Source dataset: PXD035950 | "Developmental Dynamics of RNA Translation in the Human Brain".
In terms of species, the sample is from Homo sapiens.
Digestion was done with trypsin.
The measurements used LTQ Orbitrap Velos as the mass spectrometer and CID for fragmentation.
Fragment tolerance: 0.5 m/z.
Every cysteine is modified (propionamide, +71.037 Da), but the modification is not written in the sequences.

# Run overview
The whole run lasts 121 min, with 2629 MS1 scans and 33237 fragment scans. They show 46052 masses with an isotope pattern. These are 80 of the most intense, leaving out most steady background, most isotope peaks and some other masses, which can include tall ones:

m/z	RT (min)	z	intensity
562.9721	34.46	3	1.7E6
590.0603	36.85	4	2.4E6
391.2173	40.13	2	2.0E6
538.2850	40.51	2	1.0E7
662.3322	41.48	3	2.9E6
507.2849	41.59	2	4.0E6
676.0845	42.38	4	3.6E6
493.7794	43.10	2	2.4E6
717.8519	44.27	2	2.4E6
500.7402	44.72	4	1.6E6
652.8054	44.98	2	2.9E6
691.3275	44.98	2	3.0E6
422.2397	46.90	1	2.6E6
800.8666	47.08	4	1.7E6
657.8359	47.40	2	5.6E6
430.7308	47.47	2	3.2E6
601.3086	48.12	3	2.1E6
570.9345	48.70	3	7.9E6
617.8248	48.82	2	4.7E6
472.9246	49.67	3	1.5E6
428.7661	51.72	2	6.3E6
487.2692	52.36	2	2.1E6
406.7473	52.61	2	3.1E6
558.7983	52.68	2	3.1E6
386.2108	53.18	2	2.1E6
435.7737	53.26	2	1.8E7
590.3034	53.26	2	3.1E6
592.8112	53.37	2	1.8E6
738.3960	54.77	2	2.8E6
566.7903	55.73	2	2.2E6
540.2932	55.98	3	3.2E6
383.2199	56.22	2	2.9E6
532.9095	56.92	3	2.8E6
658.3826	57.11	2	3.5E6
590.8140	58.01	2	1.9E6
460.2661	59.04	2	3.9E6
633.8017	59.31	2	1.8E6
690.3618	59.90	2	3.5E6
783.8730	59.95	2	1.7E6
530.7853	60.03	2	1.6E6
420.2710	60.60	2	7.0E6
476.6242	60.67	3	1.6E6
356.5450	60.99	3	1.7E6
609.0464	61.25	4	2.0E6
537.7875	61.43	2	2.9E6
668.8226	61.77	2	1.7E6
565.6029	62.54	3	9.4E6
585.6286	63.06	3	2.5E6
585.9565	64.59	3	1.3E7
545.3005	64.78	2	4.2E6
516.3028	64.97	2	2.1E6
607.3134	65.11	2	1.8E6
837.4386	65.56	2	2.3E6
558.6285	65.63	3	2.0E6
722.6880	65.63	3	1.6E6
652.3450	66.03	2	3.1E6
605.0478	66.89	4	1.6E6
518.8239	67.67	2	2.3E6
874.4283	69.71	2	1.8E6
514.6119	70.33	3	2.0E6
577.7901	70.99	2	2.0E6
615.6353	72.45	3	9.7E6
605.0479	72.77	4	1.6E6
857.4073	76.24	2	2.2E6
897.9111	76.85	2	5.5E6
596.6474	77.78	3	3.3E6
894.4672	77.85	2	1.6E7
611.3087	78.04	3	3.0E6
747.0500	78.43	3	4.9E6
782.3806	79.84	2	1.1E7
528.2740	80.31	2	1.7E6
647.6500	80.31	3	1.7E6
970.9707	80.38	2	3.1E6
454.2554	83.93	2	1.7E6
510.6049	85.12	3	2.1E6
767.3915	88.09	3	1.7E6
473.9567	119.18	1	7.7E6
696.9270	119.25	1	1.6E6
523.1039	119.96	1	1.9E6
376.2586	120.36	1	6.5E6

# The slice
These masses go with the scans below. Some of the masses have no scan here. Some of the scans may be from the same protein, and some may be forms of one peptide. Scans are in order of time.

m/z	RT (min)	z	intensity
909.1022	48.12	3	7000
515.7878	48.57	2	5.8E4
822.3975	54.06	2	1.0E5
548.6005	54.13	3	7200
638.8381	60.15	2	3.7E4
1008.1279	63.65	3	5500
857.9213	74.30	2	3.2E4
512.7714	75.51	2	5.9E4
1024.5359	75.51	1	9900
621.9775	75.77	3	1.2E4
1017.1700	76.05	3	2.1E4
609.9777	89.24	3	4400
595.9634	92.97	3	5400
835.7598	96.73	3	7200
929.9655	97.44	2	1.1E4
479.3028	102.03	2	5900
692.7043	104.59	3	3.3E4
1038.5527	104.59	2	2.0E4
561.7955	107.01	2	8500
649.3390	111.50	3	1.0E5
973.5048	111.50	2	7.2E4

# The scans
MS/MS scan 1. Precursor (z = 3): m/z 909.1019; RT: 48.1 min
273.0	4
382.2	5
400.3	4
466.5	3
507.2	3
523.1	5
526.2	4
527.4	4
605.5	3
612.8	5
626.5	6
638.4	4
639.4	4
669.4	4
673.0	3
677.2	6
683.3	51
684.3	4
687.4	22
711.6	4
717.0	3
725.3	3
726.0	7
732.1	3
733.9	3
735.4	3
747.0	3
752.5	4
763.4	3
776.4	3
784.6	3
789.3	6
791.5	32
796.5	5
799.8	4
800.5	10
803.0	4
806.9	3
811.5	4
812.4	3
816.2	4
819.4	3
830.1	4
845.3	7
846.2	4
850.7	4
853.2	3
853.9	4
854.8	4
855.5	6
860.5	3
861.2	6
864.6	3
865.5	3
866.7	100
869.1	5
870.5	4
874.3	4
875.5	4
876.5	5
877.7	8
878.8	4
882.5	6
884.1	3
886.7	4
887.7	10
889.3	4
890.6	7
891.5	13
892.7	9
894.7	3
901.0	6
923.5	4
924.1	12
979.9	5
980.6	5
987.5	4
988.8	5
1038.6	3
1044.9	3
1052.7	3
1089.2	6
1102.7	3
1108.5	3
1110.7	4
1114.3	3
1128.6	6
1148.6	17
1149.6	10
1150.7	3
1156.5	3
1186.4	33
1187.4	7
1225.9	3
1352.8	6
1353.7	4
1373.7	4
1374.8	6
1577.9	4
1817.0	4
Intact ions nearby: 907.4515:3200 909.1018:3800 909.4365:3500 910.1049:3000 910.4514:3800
Marked peaks: no assignments
Best match: no reliable match

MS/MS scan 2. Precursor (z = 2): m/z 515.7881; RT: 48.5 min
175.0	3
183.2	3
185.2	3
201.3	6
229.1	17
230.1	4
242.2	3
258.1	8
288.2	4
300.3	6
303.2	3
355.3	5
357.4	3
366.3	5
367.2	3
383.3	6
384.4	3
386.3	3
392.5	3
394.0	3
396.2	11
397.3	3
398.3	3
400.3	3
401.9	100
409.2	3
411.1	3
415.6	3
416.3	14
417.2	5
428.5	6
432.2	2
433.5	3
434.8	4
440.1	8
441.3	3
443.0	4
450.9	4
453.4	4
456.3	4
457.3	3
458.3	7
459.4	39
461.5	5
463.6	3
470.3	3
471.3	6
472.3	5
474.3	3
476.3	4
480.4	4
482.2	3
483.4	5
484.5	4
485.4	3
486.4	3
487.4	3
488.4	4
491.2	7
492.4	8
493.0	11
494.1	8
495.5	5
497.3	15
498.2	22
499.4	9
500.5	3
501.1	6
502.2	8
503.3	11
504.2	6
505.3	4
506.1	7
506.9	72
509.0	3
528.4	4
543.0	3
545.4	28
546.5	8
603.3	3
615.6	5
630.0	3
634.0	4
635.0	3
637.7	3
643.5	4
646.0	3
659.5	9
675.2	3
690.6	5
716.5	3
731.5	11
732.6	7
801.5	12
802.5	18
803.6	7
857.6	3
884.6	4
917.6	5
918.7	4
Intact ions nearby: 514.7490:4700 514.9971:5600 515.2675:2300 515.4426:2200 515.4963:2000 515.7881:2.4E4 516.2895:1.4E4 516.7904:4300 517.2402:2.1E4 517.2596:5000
Marked peaks:
201.3 a2
229.1 b2
300.3 b3
303.2 y2
401.9 y6^2
416.3 y3
417.2 y3 M+1
459.4 y7^2
506.9 prec-H2O^2
545.4 y4
546.5 y4 M+1
731.5 y5
802.5 y6
803.6 y6 M+1
884.6 b7
Best match: IDAWELRK, secure, 99%
Source protein: Cytochrome c oxidase subunit 5A, mitochondrial (COX5A, P20674)

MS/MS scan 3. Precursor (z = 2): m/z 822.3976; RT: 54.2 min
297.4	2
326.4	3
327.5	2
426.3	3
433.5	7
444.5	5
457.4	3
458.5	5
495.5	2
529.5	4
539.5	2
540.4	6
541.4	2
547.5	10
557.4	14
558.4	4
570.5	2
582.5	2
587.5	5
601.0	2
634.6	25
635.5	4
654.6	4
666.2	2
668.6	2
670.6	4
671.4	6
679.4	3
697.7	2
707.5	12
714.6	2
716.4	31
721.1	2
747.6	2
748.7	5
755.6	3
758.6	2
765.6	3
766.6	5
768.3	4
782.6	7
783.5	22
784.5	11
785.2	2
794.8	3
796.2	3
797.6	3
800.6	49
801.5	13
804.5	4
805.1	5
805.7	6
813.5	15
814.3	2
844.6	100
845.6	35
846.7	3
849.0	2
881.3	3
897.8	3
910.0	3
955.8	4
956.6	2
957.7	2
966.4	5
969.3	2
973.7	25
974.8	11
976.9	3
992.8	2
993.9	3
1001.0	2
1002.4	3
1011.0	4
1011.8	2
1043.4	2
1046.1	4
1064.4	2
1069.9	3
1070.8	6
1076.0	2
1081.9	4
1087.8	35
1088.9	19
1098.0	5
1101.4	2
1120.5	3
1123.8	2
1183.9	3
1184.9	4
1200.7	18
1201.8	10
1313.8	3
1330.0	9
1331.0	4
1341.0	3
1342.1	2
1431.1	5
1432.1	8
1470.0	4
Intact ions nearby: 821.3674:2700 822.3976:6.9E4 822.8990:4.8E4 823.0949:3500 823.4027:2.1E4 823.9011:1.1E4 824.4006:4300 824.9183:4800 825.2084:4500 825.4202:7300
Marked peaks:
297.4 b3-H2O
426.3 b4-H2O
433.5 y3
444.5 b4
539.5 b5-H2O
540.4 b5-NH3
541.4 b5-NH3 M+1
547.5 y4
557.4 b5
558.4 b5 M+1
634.6 y5
635.5 y5 M+1
654.6 b6-NH3
747.6 y6
782.6 b7-H2O
783.5 b7-NH3
784.5 b7-NH3 M+1
800.6 b7
801.5 b7 M+1
813.5 prec-H2O^2
844.6 y7
845.6 y7 M+1
897.8 b8
973.7 y8
974.8 y8 M+1
992.8 b9-H2O
1087.8 y9
1088.9 y9 M+1
1200.7 y10
1201.8 y10 M+1
1330.0 y11
1331.0 y11 M+1
1341.0 b12
1342.1 b12 M+1
1470.0 b13
Best match: NVTELNEPLSNEER, secure, 99%
Source protein: 14-3-3 protein gamma (YWHAG, P61981)

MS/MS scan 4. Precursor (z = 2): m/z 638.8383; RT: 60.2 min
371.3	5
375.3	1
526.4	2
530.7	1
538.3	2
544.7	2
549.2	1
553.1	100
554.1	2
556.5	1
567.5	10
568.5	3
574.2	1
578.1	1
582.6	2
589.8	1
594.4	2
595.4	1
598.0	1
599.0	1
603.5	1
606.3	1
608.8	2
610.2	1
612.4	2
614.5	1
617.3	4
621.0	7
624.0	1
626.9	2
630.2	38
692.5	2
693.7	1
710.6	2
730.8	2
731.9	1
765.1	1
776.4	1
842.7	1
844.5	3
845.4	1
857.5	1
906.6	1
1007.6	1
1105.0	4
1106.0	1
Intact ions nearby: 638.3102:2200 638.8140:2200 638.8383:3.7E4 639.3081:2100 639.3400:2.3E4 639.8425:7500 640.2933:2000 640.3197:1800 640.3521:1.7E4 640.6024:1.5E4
Marked peaks:
371.3 y3
553.1 y9^2
567.5 y5
568.5 y5 M+1
630.2 prec-H2O^2
710.6 b6
844.5 y7
845.4 y7 M+1
1105.0 y9
1106.0 y9 M+1
Best match: ATPYNYPVPVR, secure, 99%
Source protein: NADH dehydrogenase [ubiquinone] 1 alpha subcomplex subunit 3 (NDUFA3, O95167)

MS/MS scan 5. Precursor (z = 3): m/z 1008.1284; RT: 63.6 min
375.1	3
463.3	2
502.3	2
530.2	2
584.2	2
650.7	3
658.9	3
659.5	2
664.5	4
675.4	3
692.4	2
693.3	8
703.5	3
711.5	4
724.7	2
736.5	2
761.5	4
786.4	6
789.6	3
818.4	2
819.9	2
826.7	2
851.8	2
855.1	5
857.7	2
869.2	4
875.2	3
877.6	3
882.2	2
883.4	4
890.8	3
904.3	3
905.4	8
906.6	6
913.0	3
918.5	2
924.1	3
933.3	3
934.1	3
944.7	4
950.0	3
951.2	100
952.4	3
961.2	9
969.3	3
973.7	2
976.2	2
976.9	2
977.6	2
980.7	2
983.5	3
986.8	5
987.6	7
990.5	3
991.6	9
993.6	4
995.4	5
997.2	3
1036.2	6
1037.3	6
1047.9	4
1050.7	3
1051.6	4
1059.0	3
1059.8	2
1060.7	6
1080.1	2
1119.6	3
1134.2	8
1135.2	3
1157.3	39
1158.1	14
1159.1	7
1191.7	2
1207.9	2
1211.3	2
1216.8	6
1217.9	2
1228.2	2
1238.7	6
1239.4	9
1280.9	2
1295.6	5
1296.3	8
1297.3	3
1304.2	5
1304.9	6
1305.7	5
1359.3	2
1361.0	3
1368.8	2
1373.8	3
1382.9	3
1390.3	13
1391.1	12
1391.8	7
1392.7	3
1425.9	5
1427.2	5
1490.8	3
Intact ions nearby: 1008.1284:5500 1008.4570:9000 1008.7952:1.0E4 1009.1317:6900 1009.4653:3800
Marked peaks:
951.2 y25^3
961.2 y17^2
1119.6 y10
1157.3 y21^2
1216.8 y11
1217.9 y11 M+1
1373.8 b12
1390.3 b25^2
Best match: ATPYNYPVPVRDDGNM(+15.99)PDVPSHPQDPQ, secure, 98%
Source protein: NADH dehydrogenase [ubiquinone] 1 alpha subcomplex subunit 3 (NDUFA3, O95167)

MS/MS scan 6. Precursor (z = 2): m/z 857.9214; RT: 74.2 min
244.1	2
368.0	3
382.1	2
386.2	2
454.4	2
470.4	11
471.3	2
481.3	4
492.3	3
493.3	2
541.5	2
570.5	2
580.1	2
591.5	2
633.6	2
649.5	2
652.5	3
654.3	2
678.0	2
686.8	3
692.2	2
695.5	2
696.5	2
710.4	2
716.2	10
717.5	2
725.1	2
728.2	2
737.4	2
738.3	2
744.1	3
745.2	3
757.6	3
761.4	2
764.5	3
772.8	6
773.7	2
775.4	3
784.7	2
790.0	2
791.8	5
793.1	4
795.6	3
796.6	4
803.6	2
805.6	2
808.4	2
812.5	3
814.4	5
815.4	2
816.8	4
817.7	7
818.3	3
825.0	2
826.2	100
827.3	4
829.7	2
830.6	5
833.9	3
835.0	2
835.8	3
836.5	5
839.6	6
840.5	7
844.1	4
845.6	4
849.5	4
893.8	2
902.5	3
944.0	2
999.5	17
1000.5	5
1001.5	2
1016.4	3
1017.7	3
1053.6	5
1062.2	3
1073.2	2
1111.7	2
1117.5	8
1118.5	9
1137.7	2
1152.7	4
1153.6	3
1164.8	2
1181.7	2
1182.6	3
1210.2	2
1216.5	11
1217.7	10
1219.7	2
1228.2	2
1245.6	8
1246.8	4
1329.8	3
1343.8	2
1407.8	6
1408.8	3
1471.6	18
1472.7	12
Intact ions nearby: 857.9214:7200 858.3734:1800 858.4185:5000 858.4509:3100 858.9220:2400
Marked peaks: no assignments
Best match: none found

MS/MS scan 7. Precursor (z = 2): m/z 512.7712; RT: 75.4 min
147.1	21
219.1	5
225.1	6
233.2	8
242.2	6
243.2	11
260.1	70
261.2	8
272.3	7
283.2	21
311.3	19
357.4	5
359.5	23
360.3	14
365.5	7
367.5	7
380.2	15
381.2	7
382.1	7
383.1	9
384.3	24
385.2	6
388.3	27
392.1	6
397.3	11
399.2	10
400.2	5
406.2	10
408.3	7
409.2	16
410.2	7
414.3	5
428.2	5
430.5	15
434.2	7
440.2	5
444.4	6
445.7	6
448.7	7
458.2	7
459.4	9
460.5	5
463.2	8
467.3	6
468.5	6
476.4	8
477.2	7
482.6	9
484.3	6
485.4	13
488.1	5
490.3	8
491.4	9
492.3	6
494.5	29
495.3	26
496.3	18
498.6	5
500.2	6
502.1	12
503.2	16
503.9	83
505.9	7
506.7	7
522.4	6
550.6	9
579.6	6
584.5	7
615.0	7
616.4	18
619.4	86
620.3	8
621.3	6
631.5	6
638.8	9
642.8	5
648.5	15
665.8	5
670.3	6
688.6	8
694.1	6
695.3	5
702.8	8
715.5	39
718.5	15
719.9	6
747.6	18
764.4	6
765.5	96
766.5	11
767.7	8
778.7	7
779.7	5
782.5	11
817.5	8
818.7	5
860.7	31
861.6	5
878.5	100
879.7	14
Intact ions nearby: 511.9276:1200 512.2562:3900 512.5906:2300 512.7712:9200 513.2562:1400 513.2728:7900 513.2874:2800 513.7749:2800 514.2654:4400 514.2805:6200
Marked peaks:
147.1 y1
225.1 b2-H2O
242.2 y2-H2O
243.2 b2
260.1 y2
388.3 b3-H2O
406.2 b3
485.4 b4-H2O
503.2 b4
503.9 prec-H2O^2
619.4 y5
620.3 y5 M+1
765.5 b6
766.5 b6 M+1
782.5 y6
878.5 b7
Best match: EIYPYVIQ, secure, 99%
Source protein: Cytochrome c oxidase subunit 5A, mitochondrial (COX5A, P20674)

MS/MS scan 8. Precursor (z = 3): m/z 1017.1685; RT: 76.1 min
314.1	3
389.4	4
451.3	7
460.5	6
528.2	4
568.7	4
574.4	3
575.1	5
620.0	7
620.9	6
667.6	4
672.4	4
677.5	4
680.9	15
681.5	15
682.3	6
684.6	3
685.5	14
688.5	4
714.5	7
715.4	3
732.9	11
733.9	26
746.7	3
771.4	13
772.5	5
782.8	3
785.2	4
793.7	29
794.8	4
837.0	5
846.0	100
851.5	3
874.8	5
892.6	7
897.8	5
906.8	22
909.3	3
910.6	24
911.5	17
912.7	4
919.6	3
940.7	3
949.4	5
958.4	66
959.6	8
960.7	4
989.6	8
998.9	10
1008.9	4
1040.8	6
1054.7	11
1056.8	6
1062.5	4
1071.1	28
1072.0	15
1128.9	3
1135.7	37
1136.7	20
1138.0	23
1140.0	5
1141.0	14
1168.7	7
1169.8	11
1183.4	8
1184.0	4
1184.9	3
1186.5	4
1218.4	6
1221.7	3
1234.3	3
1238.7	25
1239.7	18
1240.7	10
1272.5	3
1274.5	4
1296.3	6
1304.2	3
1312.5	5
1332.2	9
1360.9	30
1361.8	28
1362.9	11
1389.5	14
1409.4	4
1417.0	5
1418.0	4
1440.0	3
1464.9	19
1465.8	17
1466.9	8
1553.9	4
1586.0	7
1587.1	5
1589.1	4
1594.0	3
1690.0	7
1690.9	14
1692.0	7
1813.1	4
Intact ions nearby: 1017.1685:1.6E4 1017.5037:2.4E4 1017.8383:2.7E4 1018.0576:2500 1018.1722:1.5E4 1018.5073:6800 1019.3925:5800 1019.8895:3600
Marked peaks:
389.4 y3
460.5 b4
620.0 y11^2
680.9 b12^2
685.5 b6
714.5 y6
715.4 y6 M+1
732.9 y13^2
771.4 y7
772.5 y7 M+1
793.7 b14^2
892.6 b8-H2O
906.8 b16^2
910.6 b8
911.5 b8 M+1
958.4 y17^2
989.6 b9-H2O or b18-H2O^2
998.9 b18^2
1054.7 y9
1135.7 b10
1136.7 b10 M+1
1168.7 b21^2
1183.4 y21^2
1221.7 y11-NH3
1238.7 y11
1239.7 y11 M+1
1360.9 b12
1361.8 b12 M+1
1464.9 y13
1465.8 y13 M+1
1586.0 b14
1587.1 b14 M+1
1690.0 y15
Best match: HPPQPQPQPQPQPQPEPSPWGPLDDVR, secure, 99%
Source protein: Protein MMP24OS (MMP24OS, A0A0U1RRL7)

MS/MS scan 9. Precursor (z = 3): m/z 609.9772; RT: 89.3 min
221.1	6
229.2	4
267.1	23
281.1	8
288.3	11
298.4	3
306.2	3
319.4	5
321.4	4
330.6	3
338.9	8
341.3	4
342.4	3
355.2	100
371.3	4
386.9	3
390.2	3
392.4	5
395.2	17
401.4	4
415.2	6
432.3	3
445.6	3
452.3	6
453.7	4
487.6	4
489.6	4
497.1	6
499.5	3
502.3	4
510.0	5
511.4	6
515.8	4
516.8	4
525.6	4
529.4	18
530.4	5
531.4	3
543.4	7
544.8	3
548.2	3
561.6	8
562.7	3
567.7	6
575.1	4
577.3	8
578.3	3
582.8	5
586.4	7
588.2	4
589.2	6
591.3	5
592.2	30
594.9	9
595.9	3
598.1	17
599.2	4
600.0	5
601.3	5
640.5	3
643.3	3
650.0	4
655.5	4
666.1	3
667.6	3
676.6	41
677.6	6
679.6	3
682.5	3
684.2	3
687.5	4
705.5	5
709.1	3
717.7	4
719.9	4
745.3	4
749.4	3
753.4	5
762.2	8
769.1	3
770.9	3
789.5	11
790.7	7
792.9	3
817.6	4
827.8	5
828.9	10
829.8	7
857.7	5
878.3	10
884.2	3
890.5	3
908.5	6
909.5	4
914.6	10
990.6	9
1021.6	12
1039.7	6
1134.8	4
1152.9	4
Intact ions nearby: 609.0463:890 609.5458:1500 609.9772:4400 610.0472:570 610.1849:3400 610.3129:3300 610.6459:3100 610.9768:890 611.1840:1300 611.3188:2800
Marked peaks:
288.3 y2
395.2 y6^2
401.4 y3
529.4 y4
530.4 y4 M+1
676.6 y5
677.6 y5 M+1
789.5 y6
790.7 y6 M+1
1021.6 b9-H2O
Best match: EDSYKDSTLIM(+15.99)QLLR, secure, 99%
Source protein: 14-3-3 protein gamma (YWHAG, P61981) (or a close relative)

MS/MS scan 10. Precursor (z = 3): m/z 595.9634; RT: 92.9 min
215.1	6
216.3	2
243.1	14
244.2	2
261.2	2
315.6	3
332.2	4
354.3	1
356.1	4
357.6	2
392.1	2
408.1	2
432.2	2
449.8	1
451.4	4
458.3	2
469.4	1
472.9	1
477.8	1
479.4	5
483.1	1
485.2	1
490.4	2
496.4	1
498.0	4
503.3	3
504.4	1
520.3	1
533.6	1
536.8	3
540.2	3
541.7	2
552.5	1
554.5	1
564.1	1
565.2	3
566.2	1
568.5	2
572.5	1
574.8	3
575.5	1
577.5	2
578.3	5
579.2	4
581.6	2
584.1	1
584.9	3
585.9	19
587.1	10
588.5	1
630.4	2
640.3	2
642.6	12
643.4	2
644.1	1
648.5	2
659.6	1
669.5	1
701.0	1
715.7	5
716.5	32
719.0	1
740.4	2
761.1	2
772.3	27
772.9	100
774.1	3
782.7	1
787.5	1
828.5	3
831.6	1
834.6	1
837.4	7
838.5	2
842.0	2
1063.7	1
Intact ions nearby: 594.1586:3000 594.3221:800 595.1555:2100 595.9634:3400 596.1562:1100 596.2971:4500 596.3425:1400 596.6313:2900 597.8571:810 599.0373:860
Marked peaks:
215.1 a2
243.1 b2
315.6 y6^2
356.1 b3
503.3 b4
504.4 b4 M+1
585.9 y10^2
642.6 y11^2
715.7 y12^2
772.3 y13^2 or b13^2
Best match: LELFLPEEYPM(+15.99)AAPK with a sodium ion in place of a proton (+21.982 Da); the site is not settled, probable, 90%
Source protein: Ubiquitin-conjugating enzyme E2 N (UBE2N, P61088)

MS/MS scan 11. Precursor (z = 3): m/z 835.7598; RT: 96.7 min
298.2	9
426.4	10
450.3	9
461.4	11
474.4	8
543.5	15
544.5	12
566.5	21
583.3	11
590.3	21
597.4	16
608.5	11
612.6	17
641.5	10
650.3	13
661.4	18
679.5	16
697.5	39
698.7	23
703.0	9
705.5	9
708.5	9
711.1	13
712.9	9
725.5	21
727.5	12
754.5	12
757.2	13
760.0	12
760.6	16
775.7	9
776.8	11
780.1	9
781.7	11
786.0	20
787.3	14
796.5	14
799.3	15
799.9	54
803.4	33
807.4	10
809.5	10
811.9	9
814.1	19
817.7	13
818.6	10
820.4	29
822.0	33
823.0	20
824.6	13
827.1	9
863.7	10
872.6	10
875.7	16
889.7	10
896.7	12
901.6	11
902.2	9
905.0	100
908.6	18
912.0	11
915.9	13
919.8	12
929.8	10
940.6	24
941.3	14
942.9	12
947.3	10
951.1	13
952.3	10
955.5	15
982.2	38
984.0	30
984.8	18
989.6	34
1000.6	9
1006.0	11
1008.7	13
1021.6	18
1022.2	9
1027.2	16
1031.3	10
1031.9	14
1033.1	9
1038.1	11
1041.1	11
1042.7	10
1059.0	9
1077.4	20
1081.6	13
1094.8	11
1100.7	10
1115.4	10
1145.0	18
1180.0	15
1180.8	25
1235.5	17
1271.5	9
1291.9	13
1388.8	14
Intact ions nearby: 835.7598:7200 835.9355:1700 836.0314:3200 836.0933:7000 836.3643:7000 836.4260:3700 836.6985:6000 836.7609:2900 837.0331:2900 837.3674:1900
Marked peaks:
426.4 b4
461.4 y3
590.3 y4
608.5 b6-H2O
661.4 y5
679.5 b7-H2O
697.5 b7
760.6 y6
905.0 y16^2
908.6 b9
940.6 y17^2
984.0 y18^2
989.6 y8
Best match: IQALLSAPNPDDPLANDVAEQWK, secure, 99%
Source protein: Ubiquitin-conjugating enzyme E2 N (UBE2N, P61088)

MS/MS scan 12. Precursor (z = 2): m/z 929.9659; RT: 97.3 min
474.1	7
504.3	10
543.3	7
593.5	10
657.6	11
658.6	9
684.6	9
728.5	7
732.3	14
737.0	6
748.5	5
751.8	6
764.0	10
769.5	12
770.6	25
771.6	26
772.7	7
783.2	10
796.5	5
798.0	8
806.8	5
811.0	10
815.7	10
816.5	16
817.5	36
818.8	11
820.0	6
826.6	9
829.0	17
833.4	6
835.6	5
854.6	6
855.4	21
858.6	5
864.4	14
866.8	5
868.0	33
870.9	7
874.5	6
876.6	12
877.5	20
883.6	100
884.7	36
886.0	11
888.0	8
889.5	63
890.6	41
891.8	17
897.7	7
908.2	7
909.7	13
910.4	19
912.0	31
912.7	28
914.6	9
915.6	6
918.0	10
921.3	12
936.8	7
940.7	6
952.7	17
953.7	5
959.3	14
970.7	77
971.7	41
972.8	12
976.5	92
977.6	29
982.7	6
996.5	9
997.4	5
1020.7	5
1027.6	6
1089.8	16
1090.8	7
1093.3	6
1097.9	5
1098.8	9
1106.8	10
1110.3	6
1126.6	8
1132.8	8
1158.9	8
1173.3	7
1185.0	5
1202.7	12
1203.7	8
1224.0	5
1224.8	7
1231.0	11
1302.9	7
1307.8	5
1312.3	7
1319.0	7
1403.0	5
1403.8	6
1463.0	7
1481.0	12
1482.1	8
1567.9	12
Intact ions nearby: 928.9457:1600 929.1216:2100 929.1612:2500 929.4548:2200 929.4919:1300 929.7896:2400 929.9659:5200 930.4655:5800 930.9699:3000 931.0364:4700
Marked peaks:
770.6 b7
883.6 b8
884.7 b8 M+1
889.5 y8
890.6 y8 M+1
921.3 prec-H2O^2
952.7 b9-H2O
953.7 b9-H2O M+1
970.7 b9
971.7 b9 M+1
976.5 y9
977.6 y9 M+1
1202.7 y11
1203.7 y11 M+1
1481.0 b13
1482.1 b13 M+1
1567.9 b14
Best match: HYTIAALLSPYSYSTTA, favoured, 70% or something else, outside chance, 30%
Source protein: Transthyretin (TTR, O46375, Bos taurus), a common contaminant, if the peptide is right

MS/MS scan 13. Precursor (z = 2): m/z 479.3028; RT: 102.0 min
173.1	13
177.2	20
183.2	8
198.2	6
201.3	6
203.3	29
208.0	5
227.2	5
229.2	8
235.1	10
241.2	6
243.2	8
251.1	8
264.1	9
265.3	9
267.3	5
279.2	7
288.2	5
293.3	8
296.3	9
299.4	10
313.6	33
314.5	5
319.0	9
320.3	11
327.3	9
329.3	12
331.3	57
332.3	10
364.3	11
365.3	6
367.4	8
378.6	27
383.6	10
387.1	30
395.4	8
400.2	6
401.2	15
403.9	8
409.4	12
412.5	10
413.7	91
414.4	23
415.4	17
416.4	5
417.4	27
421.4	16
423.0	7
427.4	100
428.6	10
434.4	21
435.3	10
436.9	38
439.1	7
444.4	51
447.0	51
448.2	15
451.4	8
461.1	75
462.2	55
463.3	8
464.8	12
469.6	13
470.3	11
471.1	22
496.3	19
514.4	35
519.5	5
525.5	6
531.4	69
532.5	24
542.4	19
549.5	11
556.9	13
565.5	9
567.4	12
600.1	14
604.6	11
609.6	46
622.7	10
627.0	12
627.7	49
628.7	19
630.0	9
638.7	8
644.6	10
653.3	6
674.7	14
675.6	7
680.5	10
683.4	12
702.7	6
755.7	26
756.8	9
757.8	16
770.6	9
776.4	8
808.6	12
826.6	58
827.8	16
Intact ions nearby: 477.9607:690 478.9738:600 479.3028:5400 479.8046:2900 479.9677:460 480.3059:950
Marked peaks:
183.2 b2-H2O
201.3 b2
203.3 y2
296.3 b3-H2O
331.3 y3
409.4 b4-H2O
427.4 b4
444.4 y4
470.3 prec-H2O^2
514.4 b5
531.4 y5
532.5 y5 M+1
644.6 y6
808.6 b8-H2O
826.6 b8
827.8 b8 M+1
Best match: TVLLSIQAL, probable, 95%
Source protein: Ubiquitin-conjugating enzyme E2 N (UBE2N, P61088) (or a close relative)

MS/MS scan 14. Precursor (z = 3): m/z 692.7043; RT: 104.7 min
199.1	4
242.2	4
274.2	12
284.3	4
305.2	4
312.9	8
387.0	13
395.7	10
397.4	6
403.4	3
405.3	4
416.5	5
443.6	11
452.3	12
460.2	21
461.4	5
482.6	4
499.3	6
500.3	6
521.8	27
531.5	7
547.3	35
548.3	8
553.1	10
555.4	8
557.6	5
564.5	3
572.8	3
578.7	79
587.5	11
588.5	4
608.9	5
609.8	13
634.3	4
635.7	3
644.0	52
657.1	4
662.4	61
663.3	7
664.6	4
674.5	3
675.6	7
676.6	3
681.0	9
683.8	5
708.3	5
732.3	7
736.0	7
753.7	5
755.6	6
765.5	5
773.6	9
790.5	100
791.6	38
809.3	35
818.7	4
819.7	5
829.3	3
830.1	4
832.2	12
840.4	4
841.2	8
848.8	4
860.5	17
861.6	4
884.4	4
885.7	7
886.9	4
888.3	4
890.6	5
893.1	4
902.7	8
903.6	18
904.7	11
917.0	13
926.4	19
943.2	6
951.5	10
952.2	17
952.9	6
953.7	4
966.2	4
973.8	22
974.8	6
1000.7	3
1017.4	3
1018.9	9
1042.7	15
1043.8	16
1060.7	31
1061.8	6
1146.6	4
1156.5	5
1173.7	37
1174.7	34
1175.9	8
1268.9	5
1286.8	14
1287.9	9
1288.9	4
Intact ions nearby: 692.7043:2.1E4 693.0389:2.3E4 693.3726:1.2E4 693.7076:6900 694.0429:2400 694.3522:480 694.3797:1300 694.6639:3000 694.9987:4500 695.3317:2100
Marked peaks:
274.2 y2
284.3 b3
395.7 y7^2
397.4 b4
403.4 y3
452.3 y8^2
460.2 y4
461.4 y4 M+1
521.8 b10-H2O^2
547.3 y5
548.3 y5 M+1
578.7 b11-H2O^2
587.5 b11^2
608.9 y11^2
644.0 b12^2
662.4 y6
663.3 y6 M+1
765.5 b14^2
790.5 y7
791.6 y7 M+1
809.3 b15^2
860.5 b8
861.6 b8 M+1
903.6 y8
904.7 y8 M+1
951.5 b18^2
1042.7 b10-H2O
1060.7 b10
1061.8 b10 M+1
1173.7 b11
1174.7 b11 M+1
1286.8 b12
1287.9 b12 M+1
Best match: LIGIQDGYLSLLQDSGEVR, secure, 99%
Source protein: Eukaryotic translation initiation factor 5A-1 (EIF5A, P63241)

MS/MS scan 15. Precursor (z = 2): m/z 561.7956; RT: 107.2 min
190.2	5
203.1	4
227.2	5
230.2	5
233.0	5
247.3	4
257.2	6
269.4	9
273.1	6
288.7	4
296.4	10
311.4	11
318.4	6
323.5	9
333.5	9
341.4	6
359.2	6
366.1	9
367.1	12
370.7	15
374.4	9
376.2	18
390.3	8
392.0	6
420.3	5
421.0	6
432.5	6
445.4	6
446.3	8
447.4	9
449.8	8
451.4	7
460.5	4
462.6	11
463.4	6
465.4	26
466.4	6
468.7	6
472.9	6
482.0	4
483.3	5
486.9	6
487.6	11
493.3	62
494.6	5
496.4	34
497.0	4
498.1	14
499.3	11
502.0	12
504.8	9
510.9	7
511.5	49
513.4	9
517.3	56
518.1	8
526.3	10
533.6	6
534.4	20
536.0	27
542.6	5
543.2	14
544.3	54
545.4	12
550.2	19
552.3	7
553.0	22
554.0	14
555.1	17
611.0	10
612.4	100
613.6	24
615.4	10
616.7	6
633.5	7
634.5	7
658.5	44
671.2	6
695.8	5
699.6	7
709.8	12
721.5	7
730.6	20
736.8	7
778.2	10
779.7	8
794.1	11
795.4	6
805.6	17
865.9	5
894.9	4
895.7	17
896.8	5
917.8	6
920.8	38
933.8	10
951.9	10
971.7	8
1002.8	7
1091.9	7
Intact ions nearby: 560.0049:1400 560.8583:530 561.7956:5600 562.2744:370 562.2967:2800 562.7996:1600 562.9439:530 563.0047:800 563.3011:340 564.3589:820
Marked peaks:
311.4 b3
318.4 y3
447.4 y4-H2O
465.4 y4
466.4 y4 M+1
493.3 b5-H2O
511.5 b5
553.0 prec-H2O^2
612.4 y5
658.5 b6
805.6 b7
920.8 b8
Best match: VNPTVFFDIA, probable, 95%
Source protein: Peptidyl-prolyl cis-trans isomerase A (PPIA, P62937)

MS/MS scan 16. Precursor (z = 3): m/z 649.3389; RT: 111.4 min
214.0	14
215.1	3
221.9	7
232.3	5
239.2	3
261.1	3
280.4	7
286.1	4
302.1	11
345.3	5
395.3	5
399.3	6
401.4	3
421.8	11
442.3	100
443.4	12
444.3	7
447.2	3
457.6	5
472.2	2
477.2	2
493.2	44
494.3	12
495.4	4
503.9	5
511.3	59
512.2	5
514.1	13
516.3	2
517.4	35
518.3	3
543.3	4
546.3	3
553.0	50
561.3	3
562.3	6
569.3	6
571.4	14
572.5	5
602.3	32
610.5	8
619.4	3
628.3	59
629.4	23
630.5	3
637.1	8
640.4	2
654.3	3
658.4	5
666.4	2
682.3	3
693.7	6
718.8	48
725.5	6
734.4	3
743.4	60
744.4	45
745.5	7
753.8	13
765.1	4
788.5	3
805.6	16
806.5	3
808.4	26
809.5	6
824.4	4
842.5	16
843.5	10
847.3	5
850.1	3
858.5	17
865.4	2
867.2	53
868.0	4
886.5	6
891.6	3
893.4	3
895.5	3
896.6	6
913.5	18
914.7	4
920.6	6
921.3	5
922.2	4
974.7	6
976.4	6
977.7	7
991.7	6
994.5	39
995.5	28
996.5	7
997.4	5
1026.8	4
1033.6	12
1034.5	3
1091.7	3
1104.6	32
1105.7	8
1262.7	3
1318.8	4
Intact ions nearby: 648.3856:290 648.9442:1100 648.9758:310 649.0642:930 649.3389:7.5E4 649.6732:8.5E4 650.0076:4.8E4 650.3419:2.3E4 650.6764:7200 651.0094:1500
Against scan 15, the neutral mass is about 823.42 Da heavier. Shared peaks include scan 15's b5, b6, b7 and b8.
Marked peaks:
214.0 b2
345.3 y3
421.8 y8^2
442.3 y4
443.4 y4 M+1
493.2 b5-H2O
511.3 b5
512.2 b5 M+1
514.1 y10^2
517.4 b9^2
553.0 b10^2
571.4 y11^2 or y5
602.3 b11^2
628.3 y6
629.4 y6 M+1
658.4 b6
718.8 y13^2
743.4 y7
805.6 b7
806.5 b7 M+1
824.4 y8-H2O
842.5 y8
843.5 y8 M+1
867.2 y16^2
913.5 y9
920.6 b8
1033.6 b9
1034.5 b9 M+1
1104.6 b10
1105.7 b10 M+1
Best match: VNPTVFFDIAVDGEPLGR, secure, 99%
Source protein: Peptidyl-prolyl cis-trans isomerase A (PPIA, P62937)

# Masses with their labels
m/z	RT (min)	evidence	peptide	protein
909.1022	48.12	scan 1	unknown	-
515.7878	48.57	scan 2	IDAWELRK	COX5A
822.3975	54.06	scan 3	NVTELNEPLSNEER	YWHAG
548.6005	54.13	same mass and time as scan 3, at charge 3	NVTELNEPLSNEER	YWHAG
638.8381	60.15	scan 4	ATPYNYPVPVR	NDUFA3
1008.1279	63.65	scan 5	ATPYNYPVPVRDDGNM(+15.99)PDVPSHPQDPQ	NDUFA3
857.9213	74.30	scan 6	unknown	-
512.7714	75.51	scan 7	EIYPYVIQ	COX5A
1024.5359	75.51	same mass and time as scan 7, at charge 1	EIYPYVIQ	COX5A
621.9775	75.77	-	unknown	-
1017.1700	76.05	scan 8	HPPQPQPQPQPQPQPEPSPWGPLDDVR	MMP24OS
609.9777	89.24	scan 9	EDSYKDSTLIM(+15.99)QLLR	YWHAG (or a close relative)
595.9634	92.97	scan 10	LELFLPEEYPM(+15.99)AAPK and a sodium ion in place of a proton (+21.982 Da), position not fixed by the fragments	UBE2N
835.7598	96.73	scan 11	IQALLSAPNPDDPLANDVAEQWK	UBE2N
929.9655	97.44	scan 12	HYTIAALLSPYSYSTTA (uncertain)	TTR of Bos taurus, a contaminant, if the peptide is right
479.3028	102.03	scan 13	TVLLSIQAL	UBE2N (or a close relative)
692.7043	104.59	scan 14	LIGIQDGYLSLLQDSGEVR	EIF5A
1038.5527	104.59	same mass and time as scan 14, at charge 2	LIGIQDGYLSLLQDSGEVR	EIF5A
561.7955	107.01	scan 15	VNPTVFFDIA	PPIA
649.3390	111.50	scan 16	VNPTVFFDIAVDGEPLGR	PPIA
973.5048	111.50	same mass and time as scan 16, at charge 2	VNPTVFFDIAVDGEPLGR	PPIA

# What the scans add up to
- Scans 2 and 7: 2 peptides of Cytochrome c oxidase subunit 5A, mitochondrial (COX5A, P20674). These scans cover residues 65-72 and 121-128 of its 150 residues.
- Scans 3 and 9: 2 peptides of 14-3-3 protein gamma (YWHAG, P61981). These scans cover residues 29-42 and 213-227 of its 247 residues. 1 of the peptides could also come from a close relative.
- Scans 4 and 5: 2 peptides of NADH dehydrogenase [ubiquinone] 1 alpha subcomplex subunit 3 (NDUFA3, O95167). These scans cover residues 48-74 of its 84 residues.
- Scans 10, 11 and 13: 3 peptides of Ubiquitin-conjugating enzyme E2 N (UBE2N, P61088). These scans cover residues 54-68 and 103-130 of its 152 residues. 1 of the peptides could also come from a close relative.
- Scans 15 and 16: 2 peptides of Peptidyl-prolyl cis-trans isomerase A (PPIA, P62937). These scans cover residues 2-19 of its 165 residues.